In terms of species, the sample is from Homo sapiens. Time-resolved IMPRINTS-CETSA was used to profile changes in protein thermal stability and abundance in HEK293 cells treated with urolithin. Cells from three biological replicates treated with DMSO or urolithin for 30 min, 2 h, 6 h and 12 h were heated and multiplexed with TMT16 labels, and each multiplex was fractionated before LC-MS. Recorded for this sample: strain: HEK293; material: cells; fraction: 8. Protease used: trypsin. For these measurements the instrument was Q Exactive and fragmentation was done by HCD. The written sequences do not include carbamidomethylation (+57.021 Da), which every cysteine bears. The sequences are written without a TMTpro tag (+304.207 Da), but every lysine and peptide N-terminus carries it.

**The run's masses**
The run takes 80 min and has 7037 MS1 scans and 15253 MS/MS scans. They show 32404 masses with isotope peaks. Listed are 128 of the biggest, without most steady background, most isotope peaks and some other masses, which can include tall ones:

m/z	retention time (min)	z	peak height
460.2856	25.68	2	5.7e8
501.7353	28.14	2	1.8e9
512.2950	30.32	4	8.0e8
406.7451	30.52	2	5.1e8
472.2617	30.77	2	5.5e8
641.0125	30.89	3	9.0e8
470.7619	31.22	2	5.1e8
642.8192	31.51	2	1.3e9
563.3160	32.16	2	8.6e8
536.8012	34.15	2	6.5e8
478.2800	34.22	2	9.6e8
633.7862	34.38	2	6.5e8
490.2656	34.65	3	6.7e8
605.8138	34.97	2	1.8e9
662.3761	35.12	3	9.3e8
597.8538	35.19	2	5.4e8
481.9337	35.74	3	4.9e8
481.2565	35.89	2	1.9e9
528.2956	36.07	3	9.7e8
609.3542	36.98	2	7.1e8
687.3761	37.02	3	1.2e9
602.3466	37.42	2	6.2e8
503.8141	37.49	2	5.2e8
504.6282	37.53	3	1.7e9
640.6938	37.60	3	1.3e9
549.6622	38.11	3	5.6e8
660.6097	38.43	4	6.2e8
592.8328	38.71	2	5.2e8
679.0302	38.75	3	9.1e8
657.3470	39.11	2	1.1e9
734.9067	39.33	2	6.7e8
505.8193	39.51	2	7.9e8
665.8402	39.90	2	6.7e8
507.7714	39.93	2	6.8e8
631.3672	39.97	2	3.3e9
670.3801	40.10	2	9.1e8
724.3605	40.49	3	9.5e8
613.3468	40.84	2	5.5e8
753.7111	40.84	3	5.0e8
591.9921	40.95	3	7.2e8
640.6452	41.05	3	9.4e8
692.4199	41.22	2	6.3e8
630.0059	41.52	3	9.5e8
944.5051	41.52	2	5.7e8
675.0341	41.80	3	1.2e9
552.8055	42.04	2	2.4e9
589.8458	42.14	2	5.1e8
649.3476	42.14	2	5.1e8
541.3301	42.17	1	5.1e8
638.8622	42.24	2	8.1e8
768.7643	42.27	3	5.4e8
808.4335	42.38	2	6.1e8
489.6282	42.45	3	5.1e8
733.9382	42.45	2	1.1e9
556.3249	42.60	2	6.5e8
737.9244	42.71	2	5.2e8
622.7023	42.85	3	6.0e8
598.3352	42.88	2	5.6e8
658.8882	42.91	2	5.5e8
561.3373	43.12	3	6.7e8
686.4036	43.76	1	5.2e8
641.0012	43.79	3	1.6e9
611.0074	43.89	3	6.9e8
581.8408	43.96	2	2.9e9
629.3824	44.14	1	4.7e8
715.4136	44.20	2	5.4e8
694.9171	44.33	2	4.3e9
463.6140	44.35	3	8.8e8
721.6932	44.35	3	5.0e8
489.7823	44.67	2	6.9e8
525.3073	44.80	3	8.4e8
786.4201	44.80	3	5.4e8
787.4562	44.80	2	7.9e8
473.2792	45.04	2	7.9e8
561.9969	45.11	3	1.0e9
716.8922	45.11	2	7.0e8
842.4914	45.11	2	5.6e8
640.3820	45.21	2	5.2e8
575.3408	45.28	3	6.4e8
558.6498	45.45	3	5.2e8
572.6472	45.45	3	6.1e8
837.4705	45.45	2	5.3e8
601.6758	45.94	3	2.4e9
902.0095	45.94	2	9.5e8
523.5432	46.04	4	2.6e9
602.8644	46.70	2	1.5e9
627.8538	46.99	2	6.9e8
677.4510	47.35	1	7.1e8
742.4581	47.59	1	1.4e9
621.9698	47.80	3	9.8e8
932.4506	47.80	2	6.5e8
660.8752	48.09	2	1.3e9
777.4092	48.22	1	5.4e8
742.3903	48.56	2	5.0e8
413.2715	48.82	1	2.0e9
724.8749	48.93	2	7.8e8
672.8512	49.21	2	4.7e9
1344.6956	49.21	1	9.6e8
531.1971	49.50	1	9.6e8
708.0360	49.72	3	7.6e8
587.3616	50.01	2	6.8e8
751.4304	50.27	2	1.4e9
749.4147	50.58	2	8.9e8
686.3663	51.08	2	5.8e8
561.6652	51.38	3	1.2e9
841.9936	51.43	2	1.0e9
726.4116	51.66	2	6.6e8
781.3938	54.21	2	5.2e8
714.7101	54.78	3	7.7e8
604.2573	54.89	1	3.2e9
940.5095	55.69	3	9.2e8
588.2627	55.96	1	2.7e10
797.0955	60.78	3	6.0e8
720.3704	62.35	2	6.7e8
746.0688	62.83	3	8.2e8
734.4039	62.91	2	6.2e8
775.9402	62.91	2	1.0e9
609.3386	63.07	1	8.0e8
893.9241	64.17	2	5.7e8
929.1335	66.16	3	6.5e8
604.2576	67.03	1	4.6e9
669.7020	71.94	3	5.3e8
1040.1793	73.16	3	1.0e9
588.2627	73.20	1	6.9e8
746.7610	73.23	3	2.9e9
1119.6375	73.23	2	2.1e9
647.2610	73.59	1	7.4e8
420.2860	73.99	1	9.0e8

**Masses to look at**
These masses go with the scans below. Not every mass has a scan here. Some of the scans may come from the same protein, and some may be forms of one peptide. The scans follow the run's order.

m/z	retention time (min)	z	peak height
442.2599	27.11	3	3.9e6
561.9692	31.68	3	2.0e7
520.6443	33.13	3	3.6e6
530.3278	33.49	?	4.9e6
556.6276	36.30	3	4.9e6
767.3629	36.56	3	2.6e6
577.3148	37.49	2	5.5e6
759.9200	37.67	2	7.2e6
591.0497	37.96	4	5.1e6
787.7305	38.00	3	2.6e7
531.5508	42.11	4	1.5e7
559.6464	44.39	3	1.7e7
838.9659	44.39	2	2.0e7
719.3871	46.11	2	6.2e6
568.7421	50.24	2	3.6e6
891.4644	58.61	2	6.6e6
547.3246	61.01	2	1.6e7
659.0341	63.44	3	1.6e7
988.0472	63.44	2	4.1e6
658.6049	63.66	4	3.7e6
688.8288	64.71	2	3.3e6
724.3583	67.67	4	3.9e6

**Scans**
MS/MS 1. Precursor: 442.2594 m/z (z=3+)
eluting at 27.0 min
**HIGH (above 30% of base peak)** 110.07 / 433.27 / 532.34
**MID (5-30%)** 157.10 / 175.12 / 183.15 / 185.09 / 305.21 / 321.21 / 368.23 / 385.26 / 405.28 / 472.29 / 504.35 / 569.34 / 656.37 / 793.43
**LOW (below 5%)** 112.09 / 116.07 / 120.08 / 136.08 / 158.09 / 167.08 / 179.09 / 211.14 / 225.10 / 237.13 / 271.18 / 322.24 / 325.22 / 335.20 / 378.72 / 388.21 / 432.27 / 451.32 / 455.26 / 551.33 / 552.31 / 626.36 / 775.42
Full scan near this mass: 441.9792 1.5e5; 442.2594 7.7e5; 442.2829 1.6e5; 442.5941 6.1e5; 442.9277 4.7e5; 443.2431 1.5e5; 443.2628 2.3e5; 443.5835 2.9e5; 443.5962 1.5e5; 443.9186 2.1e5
Assigned peaks: 175.12 = y1 +R | 385.26 = y3 +PL | 472.29 = y4 +S | 569.34 = y5 +P | 656.37 = y6 +S | 793.43 = y7 +H | 433.27 = b1 +Q | 532.34 = b2 +V | 335.20 = b3++ +H | 378.72 = b4++ +S | 158.09 = y1-NH3 | 271.18 = y2-NH3 | 368.23 = y3-NH3 | 455.26 = y4-NH3 | 551.33 = y5-H2O | 552.31 = y5-NH3 | 775.42 = y7-H2O | 388.21 = y7-H2O++ | 405.28 = a1 | 504.35 = a2 | 157.10 = internal-SP-CO | 167.08 = internal-SP-H2O | 183.15 = internal-PL-CO | 185.09 = internal-SP | 211.14 = internal-PL | 225.10 = internal-HS | 237.13 = internal-VH | 110.07 = Imm-H | 112.09 = Imm-R-NH3 | 305.21 = cleaved tag
Putative peptide: QVHSPSPLR
Confidence: 0.99
From: RCC1 domain-containing protein 1 (RCCD1, A6NED2)

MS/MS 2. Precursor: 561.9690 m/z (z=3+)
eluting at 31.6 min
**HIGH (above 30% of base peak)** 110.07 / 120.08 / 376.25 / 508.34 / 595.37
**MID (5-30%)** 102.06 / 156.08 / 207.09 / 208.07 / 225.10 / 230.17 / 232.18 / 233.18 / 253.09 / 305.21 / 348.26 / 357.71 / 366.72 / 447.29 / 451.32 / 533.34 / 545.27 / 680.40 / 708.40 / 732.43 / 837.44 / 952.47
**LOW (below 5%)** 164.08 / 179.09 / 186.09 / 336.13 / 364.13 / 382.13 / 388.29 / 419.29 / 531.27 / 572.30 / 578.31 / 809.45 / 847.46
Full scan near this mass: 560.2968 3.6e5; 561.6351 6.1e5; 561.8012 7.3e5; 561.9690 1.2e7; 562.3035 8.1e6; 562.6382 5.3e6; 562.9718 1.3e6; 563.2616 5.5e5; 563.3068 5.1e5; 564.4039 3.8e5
Assigned peaks: 451.32 = y1 +K | 508.34 = y2 +G | 595.37 = y3 +S | 732.43 = y4 +H | 366.72 = y4++ | 847.46 = y5 +N[Deamidated] | 376.25 = b1 +A | 447.29 = b2 +A | 708.40 = b4 +NF | 837.44 = b5 +E | 952.47 = b6 +N[Deamidated] | 545.27 = b7++ +H | 357.71 = y4-H2O++ | 348.26 = a1 | 419.29 = a2 | 533.34 = a3 | 680.40 = a4 | 809.45 = a5 | 186.09 = internal-AN | 207.09 = internal-HS-H2O | 225.10 = internal-HS | 253.09 = internal-N[Deamidated]H | 364.13 = internal-EN[Deamidated]H-H2O | 382.13 = internal-EN[Deamidated]H | 102.06 = Imm-E | 110.07 = Imm-H | 120.08 = Imm-F | 305.21 = cleaved tag
Putative peptide: AANFEN[Deamidated]HSGK
Confidence: 0.99
From: Vinculin (VCL, P18206)

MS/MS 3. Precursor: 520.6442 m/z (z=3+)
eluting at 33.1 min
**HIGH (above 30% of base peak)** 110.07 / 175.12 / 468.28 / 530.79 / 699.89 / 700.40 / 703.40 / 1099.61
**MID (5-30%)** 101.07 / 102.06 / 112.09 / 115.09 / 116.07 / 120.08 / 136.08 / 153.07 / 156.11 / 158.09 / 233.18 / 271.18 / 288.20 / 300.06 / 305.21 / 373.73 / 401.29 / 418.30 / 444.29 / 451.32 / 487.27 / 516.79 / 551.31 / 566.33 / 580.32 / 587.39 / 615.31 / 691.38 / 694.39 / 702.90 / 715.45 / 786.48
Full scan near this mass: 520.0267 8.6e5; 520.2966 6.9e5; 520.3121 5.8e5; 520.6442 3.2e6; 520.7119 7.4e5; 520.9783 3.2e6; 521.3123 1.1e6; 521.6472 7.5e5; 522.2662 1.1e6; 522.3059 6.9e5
Assigned peaks: 175.12 = y1 +R | 288.20 = y2 +L | 401.29 = y3 +I | 587.39 = y5 +SV | 715.45 = y6 +Q | 786.48 = y7 +A | 1099.61 = y10 +PSE | 487.27 = b6++ | 530.79 = b7++ +S | 580.32 = b8++ +V | 158.09 = y1-NH3 | 271.18 = y2-NH3 | 101.07 = Imm-Q | 102.06 = Imm-E | 112.09 = Imm-R-NH3 | 305.21 = cleaved tag
Putative peptide: RPSEAQSVILR
Confidence: 0.99
From: Protein DENND6A (DENND6A, Q8IWF6)

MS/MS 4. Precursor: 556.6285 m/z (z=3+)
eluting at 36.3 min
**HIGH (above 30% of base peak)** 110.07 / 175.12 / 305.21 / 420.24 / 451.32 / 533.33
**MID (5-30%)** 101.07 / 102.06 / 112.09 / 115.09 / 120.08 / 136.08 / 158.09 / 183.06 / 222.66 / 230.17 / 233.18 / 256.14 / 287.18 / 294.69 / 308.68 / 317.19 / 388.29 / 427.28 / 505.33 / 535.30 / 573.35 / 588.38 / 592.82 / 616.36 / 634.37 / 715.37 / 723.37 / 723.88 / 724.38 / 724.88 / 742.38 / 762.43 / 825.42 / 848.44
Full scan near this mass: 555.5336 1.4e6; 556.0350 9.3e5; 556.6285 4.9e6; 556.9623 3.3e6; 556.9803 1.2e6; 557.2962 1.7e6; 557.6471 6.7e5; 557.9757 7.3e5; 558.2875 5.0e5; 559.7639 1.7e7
Assigned peaks: 175.12 = y1 +R | 222.66 = y3++ +LR | 573.35 = y4 +E | 287.18 = y4++ | 420.24 = b1 +D | 533.33 = b2 +L | 634.37 = b3 +T | 762.43 = b4 +Q | 158.09 = y1-NH3 | 427.28 = y3-NH3 | 742.38 = y6-NH3 | 616.36 = b3-H2O | 505.33 = a2 | 535.30 = precursor-CH4SO+++ | 101.07 = Imm-Q | 102.06 = Imm-E | 112.09 = Imm-R-NH3 | 305.21 = cleaved tag
Putative peptide: DLTQM[Oxidation]ADELRR
Confidence: 0.99
From: N-alpha-acetyltransferase 10 (NAA10, P41227)

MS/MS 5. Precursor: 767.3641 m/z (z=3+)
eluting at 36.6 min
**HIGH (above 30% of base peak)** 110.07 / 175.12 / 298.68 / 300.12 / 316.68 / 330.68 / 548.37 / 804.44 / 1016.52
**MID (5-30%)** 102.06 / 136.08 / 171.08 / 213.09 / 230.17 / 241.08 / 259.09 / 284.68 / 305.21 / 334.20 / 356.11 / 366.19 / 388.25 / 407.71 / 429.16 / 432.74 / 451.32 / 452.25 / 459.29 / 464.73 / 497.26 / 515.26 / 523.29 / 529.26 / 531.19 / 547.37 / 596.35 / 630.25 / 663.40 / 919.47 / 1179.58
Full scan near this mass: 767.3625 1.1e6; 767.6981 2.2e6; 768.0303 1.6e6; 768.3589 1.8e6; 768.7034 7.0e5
Assigned peaks: 175.12 = y1 +R | 804.44 = y7 | 919.47 = y8 +D | 1016.52 = y9 +P | 1179.58 = y10 +Y | 452.25 = b1 +M[Oxidation] | 523.29 = b2 +A | 330.68 = b3++ +H | 366.19 = b4++ +A | 459.29 = b2-CH4SO | 596.35 = b3-CH4SO | 300.12 = internal-PDS | 531.19 = internal-PDSCA | 630.25 = internal-PDSCAV | 102.06 = Imm-E | 110.07 = Imm-H | 136.08 = Imm-Y | 305.21 = cleaved tag
Putative peptide: M[Oxidation]AHAM[Oxidation]NEYPDSCAVLVR
Confidence: 0.99
From: Methylthioribulose-1-phosphate dehydratase (APIP, Q96GX9)

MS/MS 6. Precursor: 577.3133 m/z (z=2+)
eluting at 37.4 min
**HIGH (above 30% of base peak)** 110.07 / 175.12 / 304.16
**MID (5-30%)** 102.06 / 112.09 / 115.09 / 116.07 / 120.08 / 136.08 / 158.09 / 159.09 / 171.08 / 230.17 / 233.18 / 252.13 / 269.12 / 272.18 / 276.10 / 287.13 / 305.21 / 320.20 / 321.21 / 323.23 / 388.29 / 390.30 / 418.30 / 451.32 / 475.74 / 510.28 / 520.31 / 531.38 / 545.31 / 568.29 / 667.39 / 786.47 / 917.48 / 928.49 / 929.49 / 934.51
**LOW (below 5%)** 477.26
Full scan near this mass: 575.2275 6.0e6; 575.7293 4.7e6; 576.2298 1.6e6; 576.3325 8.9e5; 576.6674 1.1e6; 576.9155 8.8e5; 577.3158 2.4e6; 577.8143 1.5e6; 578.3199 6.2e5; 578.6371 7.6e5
Assigned peaks: 175.12 = y1 +R | 304.16 = y2 +E | 418.30 = b1 +L | 531.38 = b2 +L | 158.09 = y1-NH3 | 287.13 = y2-NH3 | 786.47 = b5-CH4SO | 390.30 = a1 | 545.31 = precursor-CH4SO++ | 102.06 = Imm-E | 112.09 = Imm-R-NH3 | 305.21 = cleaved tag
Putative peptide: LLM[Oxidation]GDER
Confidence: 0.95
From: Corepressor interacting with RBPJ 1 (CIR1, Q86X95)

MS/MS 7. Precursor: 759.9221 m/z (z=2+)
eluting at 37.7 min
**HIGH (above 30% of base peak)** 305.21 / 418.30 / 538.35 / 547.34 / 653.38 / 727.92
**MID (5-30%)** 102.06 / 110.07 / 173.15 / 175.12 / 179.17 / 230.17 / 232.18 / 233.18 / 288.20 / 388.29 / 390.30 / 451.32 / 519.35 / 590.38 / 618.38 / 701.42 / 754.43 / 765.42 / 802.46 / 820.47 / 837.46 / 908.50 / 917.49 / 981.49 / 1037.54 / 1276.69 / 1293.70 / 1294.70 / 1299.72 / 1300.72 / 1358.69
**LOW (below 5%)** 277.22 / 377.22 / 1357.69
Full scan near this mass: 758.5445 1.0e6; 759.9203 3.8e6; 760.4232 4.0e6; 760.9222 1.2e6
Assigned peaks: 451.32 = y1 +K | 538.35 = y2 +S | 653.38 = y3 +N[Deamidated] | 754.43 = y4 +T | 418.30 = b1 +L | 547.34 = b2 +E | 618.38 = b3 +A | 765.42 = b4 +M[Oxidation] | 981.49 = b6 +TN[Deamidated] | 837.46 = y5-CH4SO | 908.50 = y6-CH4SO | 1037.54 = y7-CH4SO | 701.42 = b4-CH4SO | 802.46 = b5-CH4SO | 917.49 = b6-CH4SO | 390.30 = a1 | 519.35 = a2 | 590.38 = a3 | 727.92 = precursor-CH4SO++ | 102.06 = Imm-E | 305.21 = cleaved tag
Putative peptide: LEAM[Oxidation]TN[Deamidated]SK
Confidence: 0.99
From: Vinculin (VCL, P18206)

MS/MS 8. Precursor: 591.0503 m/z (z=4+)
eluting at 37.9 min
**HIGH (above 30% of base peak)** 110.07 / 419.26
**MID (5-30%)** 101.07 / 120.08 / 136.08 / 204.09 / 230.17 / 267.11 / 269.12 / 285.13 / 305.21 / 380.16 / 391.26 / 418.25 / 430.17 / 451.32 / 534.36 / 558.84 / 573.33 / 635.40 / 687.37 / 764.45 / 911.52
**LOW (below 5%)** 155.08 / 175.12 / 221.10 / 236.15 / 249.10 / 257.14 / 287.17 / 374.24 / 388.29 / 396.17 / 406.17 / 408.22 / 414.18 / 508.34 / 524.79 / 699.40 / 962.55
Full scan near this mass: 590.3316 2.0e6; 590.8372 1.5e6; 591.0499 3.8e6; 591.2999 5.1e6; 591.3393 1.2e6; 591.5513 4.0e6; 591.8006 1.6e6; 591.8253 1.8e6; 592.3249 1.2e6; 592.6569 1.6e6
Assigned peaks: 451.32 = y1 +K | 699.40 = y3 +TM[Oxidation] | 419.26 = b1 +N | 573.33 = b3 +PG | 687.37 = b4 +N | 534.36 = y2-CH4SO | 635.40 = y3-CH4SO | 764.45 = y4-CH4SO | 911.52 = y5-CH4SO | 391.26 = a1 | 155.08 = internal-PG | 249.10 = internal-EH-H2O | 257.14 = internal-HF-CO | 267.11 = internal-EH | 269.12 = internal-PGN | 285.13 = internal-HF | 396.17 = internal-EHF-H2O | 414.18 = internal-EHF | 430.17 = internal-YEH | 101.07 = Imm-Q | 110.07 = Imm-H | 120.08 = Imm-F | 136.08 = Imm-Y | 305.21 = cleaved tag
Putative peptide: NPGNQAAYEHFETM[Oxidation]K
Confidence: 0.90
From: Vinculin (VCL, P18206)

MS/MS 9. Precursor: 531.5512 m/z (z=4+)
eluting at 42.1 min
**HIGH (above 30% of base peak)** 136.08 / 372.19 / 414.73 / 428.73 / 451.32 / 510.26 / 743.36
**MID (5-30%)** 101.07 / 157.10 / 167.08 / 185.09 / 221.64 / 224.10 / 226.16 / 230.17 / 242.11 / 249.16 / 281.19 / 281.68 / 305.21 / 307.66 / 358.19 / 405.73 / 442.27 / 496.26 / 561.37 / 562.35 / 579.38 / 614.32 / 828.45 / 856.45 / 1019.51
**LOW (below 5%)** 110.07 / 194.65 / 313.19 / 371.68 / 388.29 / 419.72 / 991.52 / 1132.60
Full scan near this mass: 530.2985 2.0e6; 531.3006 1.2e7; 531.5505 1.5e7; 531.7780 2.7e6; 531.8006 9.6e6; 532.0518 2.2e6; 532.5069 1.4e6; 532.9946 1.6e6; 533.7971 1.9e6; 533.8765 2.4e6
Assigned peaks: 451.32 = y1 +K | 226.16 = y1++ | 579.38 = y2 +Q | 442.27 = b1 +H | 221.64 = b1++ | 614.32 = b3 +GD | 307.66 = b3++ | 743.36 = b4 +E | 372.19 = b4++ | 856.45 = b5 +I | 428.73 = b5++ | 1019.51 = b6 +Y | 510.26 = b6++ | 1132.60 = b7 +I | 561.37 = y2-H2O | 562.35 = y2-NH3 | 281.68 = y2-NH3++ | 419.72 = b5-H2O++ | 828.45 = a5 | 991.52 = a6 | 157.10 = internal-GV | 167.08 = internal-PS-H2O | 185.09 = internal-PS | 224.10 = internal-PSG-H2O | 242.11 = internal-PSG | 101.07 = Imm-Q | 110.07 = Imm-H | 136.08 = Imm-Y | 305.21 = cleaved tag
Putative peptide: HGDEIYIAPSGVQK via the M+1 peak
Confidence: 0.99
From: Methylthioribulose-1-phosphate dehydratase (APIP, Q96GX9)

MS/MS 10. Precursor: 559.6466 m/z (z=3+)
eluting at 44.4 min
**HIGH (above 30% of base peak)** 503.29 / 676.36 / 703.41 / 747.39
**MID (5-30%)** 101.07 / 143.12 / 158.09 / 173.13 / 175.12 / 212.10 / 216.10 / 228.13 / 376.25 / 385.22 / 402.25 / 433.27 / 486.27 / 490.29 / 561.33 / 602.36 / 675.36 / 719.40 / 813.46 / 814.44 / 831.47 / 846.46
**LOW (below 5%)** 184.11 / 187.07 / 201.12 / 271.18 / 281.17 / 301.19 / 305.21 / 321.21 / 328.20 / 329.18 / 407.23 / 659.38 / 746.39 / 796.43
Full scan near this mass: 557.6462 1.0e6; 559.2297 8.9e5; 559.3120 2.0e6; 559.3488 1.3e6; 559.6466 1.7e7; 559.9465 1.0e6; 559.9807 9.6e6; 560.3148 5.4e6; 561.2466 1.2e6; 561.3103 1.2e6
Assigned peaks: 175.12 = y1 +R | 402.25 = y4 +GGL | 503.29 = y5 +T | 602.36 = y6 +V | 703.41 = y7 +T | 831.47 = y8 +Q | 376.25 = b1 +A | 433.27 = b2 +G | 490.29 = b3 +G | 561.33 = b4 +A | 676.36 = b5 +D | 747.39 = b6 +A | 846.46 = b7 +V | 158.09 = y1-NH3 | 271.18 = y2-NH3 | 328.20 = y3-NH3 | 385.22 = y4-NH3 | 486.27 = y5-NH3 | 813.46 = y8-H2O | 814.44 = y8-NH3 | 407.23 = y8-H2O++ | 719.40 = a6 | 173.13 = internal-TV-CO | 187.07 = internal-AD | 201.12 = internal-TV | 216.10 = internal-TGG | 228.13 = internal-VQ | 329.18 = internal-VQT | 101.07 = Imm-Q | 305.21 = cleaved tag
Putative peptide: AGGADAVQTVTGGLR
Confidence: 0.99
From: EH domain-containing protein 4 (EHD4, Q9H223)

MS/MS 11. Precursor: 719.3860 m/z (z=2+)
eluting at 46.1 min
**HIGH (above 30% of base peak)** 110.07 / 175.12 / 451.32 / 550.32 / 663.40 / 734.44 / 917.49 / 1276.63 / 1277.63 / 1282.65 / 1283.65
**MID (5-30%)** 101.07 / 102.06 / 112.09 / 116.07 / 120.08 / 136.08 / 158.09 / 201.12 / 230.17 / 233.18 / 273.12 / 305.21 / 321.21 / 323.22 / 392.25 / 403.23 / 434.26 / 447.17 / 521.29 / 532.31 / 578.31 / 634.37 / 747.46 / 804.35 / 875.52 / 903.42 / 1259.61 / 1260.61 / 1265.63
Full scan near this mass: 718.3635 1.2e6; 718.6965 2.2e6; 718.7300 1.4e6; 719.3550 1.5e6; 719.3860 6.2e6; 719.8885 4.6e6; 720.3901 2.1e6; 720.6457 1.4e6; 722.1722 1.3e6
Assigned peaks: 175.12 = y1 +R | 917.49 = y7 | 521.29 = b2 +TN[Deamidated] | 634.37 = b3 +L | 747.46 = b4 +L | 875.52 = b5 +Q | 158.09 = y1-NH3 | 447.17 = y3-NH3 | 101.07 = Imm-Q | 102.06 = Imm-E | 112.09 = Imm-R-NH3 | 305.21 = cleaved tag
Putative peptide: TN[Deamidated]LLQVCER
Confidence: 0.99
From: Vinculin (VCL, P18206)

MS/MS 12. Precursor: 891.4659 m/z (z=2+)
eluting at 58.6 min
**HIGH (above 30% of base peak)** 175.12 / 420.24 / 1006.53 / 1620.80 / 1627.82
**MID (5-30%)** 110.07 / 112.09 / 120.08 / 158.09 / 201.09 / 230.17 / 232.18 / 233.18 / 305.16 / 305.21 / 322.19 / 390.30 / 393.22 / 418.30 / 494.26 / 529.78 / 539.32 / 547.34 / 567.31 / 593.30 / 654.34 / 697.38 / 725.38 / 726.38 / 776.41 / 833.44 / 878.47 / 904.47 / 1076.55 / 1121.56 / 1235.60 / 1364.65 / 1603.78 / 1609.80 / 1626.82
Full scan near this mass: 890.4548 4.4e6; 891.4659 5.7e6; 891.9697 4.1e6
Assigned peaks: 175.12 = y1 +R | 322.19 = y2 +F | 393.22 = y3 +A | 593.30 = y5 +AE | 878.47 = y8 +TAL | 1006.53 = y10 +GA | 1121.56 = y11 +D | 1235.60 = y12 +N | 1364.65 = y13 +E | 418.30 = b1 +L | 547.34 = b2 +E | 776.41 = b4 +ND | 833.44 = b5 +G | 904.47 = b6 +A | 1076.55 = b8 +TA | 158.09 = y1-NH3 | 305.16 = y2-NH3 | 390.30 = a1 | 201.09 = internal-AE | 112.09 = Imm-R-NH3 | 120.08 = Imm-F | 305.21 = cleaved tag
Putative peptide: LENDGATALAEAFR
Confidence: 0.90
From: Ran GTPase-activating protein 1 (RANGAP1, P46060)

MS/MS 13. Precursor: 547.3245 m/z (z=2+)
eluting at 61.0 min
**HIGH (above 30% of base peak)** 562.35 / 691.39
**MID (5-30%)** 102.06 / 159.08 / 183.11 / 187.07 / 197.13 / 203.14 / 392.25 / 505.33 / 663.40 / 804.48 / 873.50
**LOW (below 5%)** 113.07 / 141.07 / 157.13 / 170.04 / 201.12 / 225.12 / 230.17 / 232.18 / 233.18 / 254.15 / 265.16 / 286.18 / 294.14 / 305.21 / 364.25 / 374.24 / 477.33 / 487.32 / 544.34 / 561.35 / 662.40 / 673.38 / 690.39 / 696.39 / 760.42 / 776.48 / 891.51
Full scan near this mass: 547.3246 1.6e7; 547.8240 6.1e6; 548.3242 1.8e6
Assigned peaks: 203.14 = y2 +AL | 392.25 = b1 +S | 505.33 = b2 +L | 562.35 = b3 +G | 691.39 = b4 +E | 804.48 = b5 +I | 891.51 = b6 +S | 487.32 = b2-H2O | 544.34 = b3-H2O | 673.38 = b4-H2O | 873.50 = b6-H2O | 364.25 = a1 | 477.33 = a2 | 663.40 = a4 | 776.48 = a5 | 141.07 = internal-SA-H2O | 159.08 = internal-SA | 183.11 = internal-IS-H2O | 187.07 = internal-GE | 201.12 = internal-IS | 102.06 = Imm-E | 305.21 = cleaved tag
Putative peptide: SLGEISAL
Confidence: 0.99
From: Vinculin (VCL, P18206)

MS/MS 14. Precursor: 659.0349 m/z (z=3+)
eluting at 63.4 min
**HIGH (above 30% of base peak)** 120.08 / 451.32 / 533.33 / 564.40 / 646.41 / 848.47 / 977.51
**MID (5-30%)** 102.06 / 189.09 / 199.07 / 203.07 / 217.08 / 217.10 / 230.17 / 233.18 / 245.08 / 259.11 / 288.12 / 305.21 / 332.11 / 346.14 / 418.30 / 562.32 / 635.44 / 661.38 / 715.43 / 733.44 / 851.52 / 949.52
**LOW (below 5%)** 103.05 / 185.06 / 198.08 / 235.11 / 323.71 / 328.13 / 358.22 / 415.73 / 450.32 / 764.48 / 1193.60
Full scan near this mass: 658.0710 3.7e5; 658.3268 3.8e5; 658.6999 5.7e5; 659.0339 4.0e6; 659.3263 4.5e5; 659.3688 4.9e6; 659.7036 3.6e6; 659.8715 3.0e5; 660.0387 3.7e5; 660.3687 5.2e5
Assigned peaks: 451.32 = y1 +K | 564.40 = y2 +I | 635.44 = y3 +A | 764.48 = y4 +E | 851.52 = y5 +S | 418.30 = b1 +L | 533.33 = b2 +D | 646.41 = b3 +I | 733.44 = b4 +S | 848.47 = b5 +D | 977.51 = b6 +E | 715.43 = b4-H2O | 1193.60 = b8-H2O | 949.52 = a6 | 185.06 = internal-SD-H2O | 189.09 = internal-SE-CO | 199.07 = internal-SE-H2O | 203.07 = internal-SD | 217.08 = internal-SE | 217.10 = internal-FS-H2O | 235.11 = internal-FS | 245.08 = internal-DE | 288.12 = internal-SEA | 332.11 = internal-SDE | 102.06 = Imm-E | 120.08 = Imm-F | 305.21 = cleaved tag
Putative peptide: LDISDEFSEAIK
Confidence: 0.99
From: EH domain-containing protein 4 (EHD4, Q9H223)

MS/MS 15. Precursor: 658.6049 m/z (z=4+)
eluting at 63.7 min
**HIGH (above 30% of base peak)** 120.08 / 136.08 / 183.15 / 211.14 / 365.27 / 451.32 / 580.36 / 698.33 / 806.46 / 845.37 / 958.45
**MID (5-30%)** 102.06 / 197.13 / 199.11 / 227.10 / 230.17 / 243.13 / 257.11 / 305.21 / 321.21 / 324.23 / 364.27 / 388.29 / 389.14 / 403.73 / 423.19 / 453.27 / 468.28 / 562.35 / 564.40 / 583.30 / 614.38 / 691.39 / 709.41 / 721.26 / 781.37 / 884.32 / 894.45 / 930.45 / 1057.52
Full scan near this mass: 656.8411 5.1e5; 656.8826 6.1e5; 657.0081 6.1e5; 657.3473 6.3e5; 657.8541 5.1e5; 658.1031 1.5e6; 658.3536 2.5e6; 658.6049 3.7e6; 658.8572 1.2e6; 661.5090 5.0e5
Assigned peaks: 451.32 = y1 +K | 580.36 = y2 +E | 709.41 = y3 +E | 806.46 = y4 +P | 403.73 = y4++ | 468.28 = b1 +Y | 583.30 = b2 +D | 698.33 = b3 +D | 845.37 = b4 +M[Oxidation] | 958.45 = b5 +L | 1057.52 = b6 +V | 562.35 = y2-H2O | 691.39 = y3-H2O | 781.37 = b4-CH4SO | 894.45 = b5-CH4SO | 930.45 = a5 | 183.15 = internal-PI-CO | 197.13 = internal-VP | 199.11 = internal-TP | 211.14 = internal-PI | 227.10 = internal-PE | 243.13 = internal-IE | 324.23 = internal-PII | 453.27 = internal-PIIE | 102.06 = Imm-E | 136.08 = Imm-Y | 305.21 = cleaved tag
Putative peptide: YDDM[Oxidation]LVVPIIENTPEEK via the M+2 peak
Confidence: 0.99
From: Methylthioribulose-1-phosphate dehydratase (APIP, Q96GX9)

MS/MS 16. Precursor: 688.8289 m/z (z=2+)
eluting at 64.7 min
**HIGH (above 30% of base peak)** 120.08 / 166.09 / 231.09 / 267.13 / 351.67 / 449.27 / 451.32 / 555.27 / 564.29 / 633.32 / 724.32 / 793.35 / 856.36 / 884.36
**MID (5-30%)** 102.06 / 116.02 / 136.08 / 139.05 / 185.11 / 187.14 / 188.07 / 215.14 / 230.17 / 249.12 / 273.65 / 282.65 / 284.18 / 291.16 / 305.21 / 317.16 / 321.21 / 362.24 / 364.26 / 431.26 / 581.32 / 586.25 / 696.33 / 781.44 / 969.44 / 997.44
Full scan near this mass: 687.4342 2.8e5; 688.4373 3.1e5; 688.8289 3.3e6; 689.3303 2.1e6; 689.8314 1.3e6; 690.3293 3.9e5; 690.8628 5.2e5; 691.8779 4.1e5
Assigned peaks: 166.09 = y1 +F | 267.13 = y2 +T | 362.24 = b1 +G | 449.27 = b2 +S | 564.29 = b3 +D | 724.32 = b4 +C | 884.36 = b5 +C | 997.44 = b6 +L | 249.12 = y2-H2O | 431.26 = b2-H2O | 696.33 = a4 | 856.36 = a5 | 969.44 = a6 | 187.14 = internal-LT-CO | 215.14 = internal-LT | 120.08 = Imm-F | 305.21 = cleaved tag
Putative peptide: GSDCCLLTF
Confidence: 0.99
From: Ras-related protein Rab-9A (RAB9A, P51151)

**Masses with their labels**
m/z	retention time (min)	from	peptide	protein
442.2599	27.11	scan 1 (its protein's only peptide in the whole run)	QVHSPSPLR	RCCD1 (rests on one peptide)
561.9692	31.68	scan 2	AANFEN[Deamidated]HSGK	VCL
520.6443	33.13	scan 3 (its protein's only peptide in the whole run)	RPSEAQSVILR	DENND6A (rests on one peptide)
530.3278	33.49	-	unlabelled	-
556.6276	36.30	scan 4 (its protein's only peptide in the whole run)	DLTQM[Oxidation]ADELRR	NAA10 (rests on one peptide)
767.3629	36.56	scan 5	M[Oxidation]AHAM[Oxidation]NEYPDSCAVLVR	APIP
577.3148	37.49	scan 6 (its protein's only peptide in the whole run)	LLM[Oxidation]GDER	CIR1 (rests on one peptide)
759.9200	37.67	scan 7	LEAM[Oxidation]TN[Deamidated]SK	VCL
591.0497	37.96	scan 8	NPGNQAAYEHFETM[Oxidation]K	VCL
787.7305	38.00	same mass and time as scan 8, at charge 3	NPGNQAAYEHFETM[Oxidation]K	VCL
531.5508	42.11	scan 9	HGDEIYIAPSGVQK via the M+1 peak	APIP
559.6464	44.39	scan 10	AGGADAVQTVTGGLR	EHD4
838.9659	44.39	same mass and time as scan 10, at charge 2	AGGADAVQTVTGGLR	EHD4
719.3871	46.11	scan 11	TN[Deamidated]LLQVCER	VCL
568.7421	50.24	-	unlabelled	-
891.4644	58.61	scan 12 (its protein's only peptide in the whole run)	LENDGATALAEAFR	RANGAP1 (rests on one peptide)
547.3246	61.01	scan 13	SLGEISAL	VCL
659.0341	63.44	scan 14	LDISDEFSEAIK	EHD4
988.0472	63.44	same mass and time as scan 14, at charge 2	LDISDEFSEAIK	EHD4
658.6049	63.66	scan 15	YDDM[Oxidation]LVVPIIENTPEEK via the M+2 peak	APIP
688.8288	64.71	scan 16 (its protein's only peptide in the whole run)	GSDCCLLTF	RAB9A (rests on one peptide)
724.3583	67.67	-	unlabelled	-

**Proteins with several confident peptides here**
- Scans 2, 7, 8, 11 and 13: 5 peptides of Vinculin (VCL, P18206). These scans cover residues 374-381, 434-441, 630-639, 685-699 and 1047-1055 of its 1134 residues.
- Scans 5, 9 and 15: 3 peptides of Methylthioribulose-1-phosphate dehydratase (APIP, Q96GX9). These scans cover residues 52-65, 155-171 and 177-193 of its 242 residues.
- Scans 10 and 14: 2 peptides of EH domain-containing protein 4 (EHD4, Q9H223). These scans cover residues 15-29 and 197-208 of its 541 residues.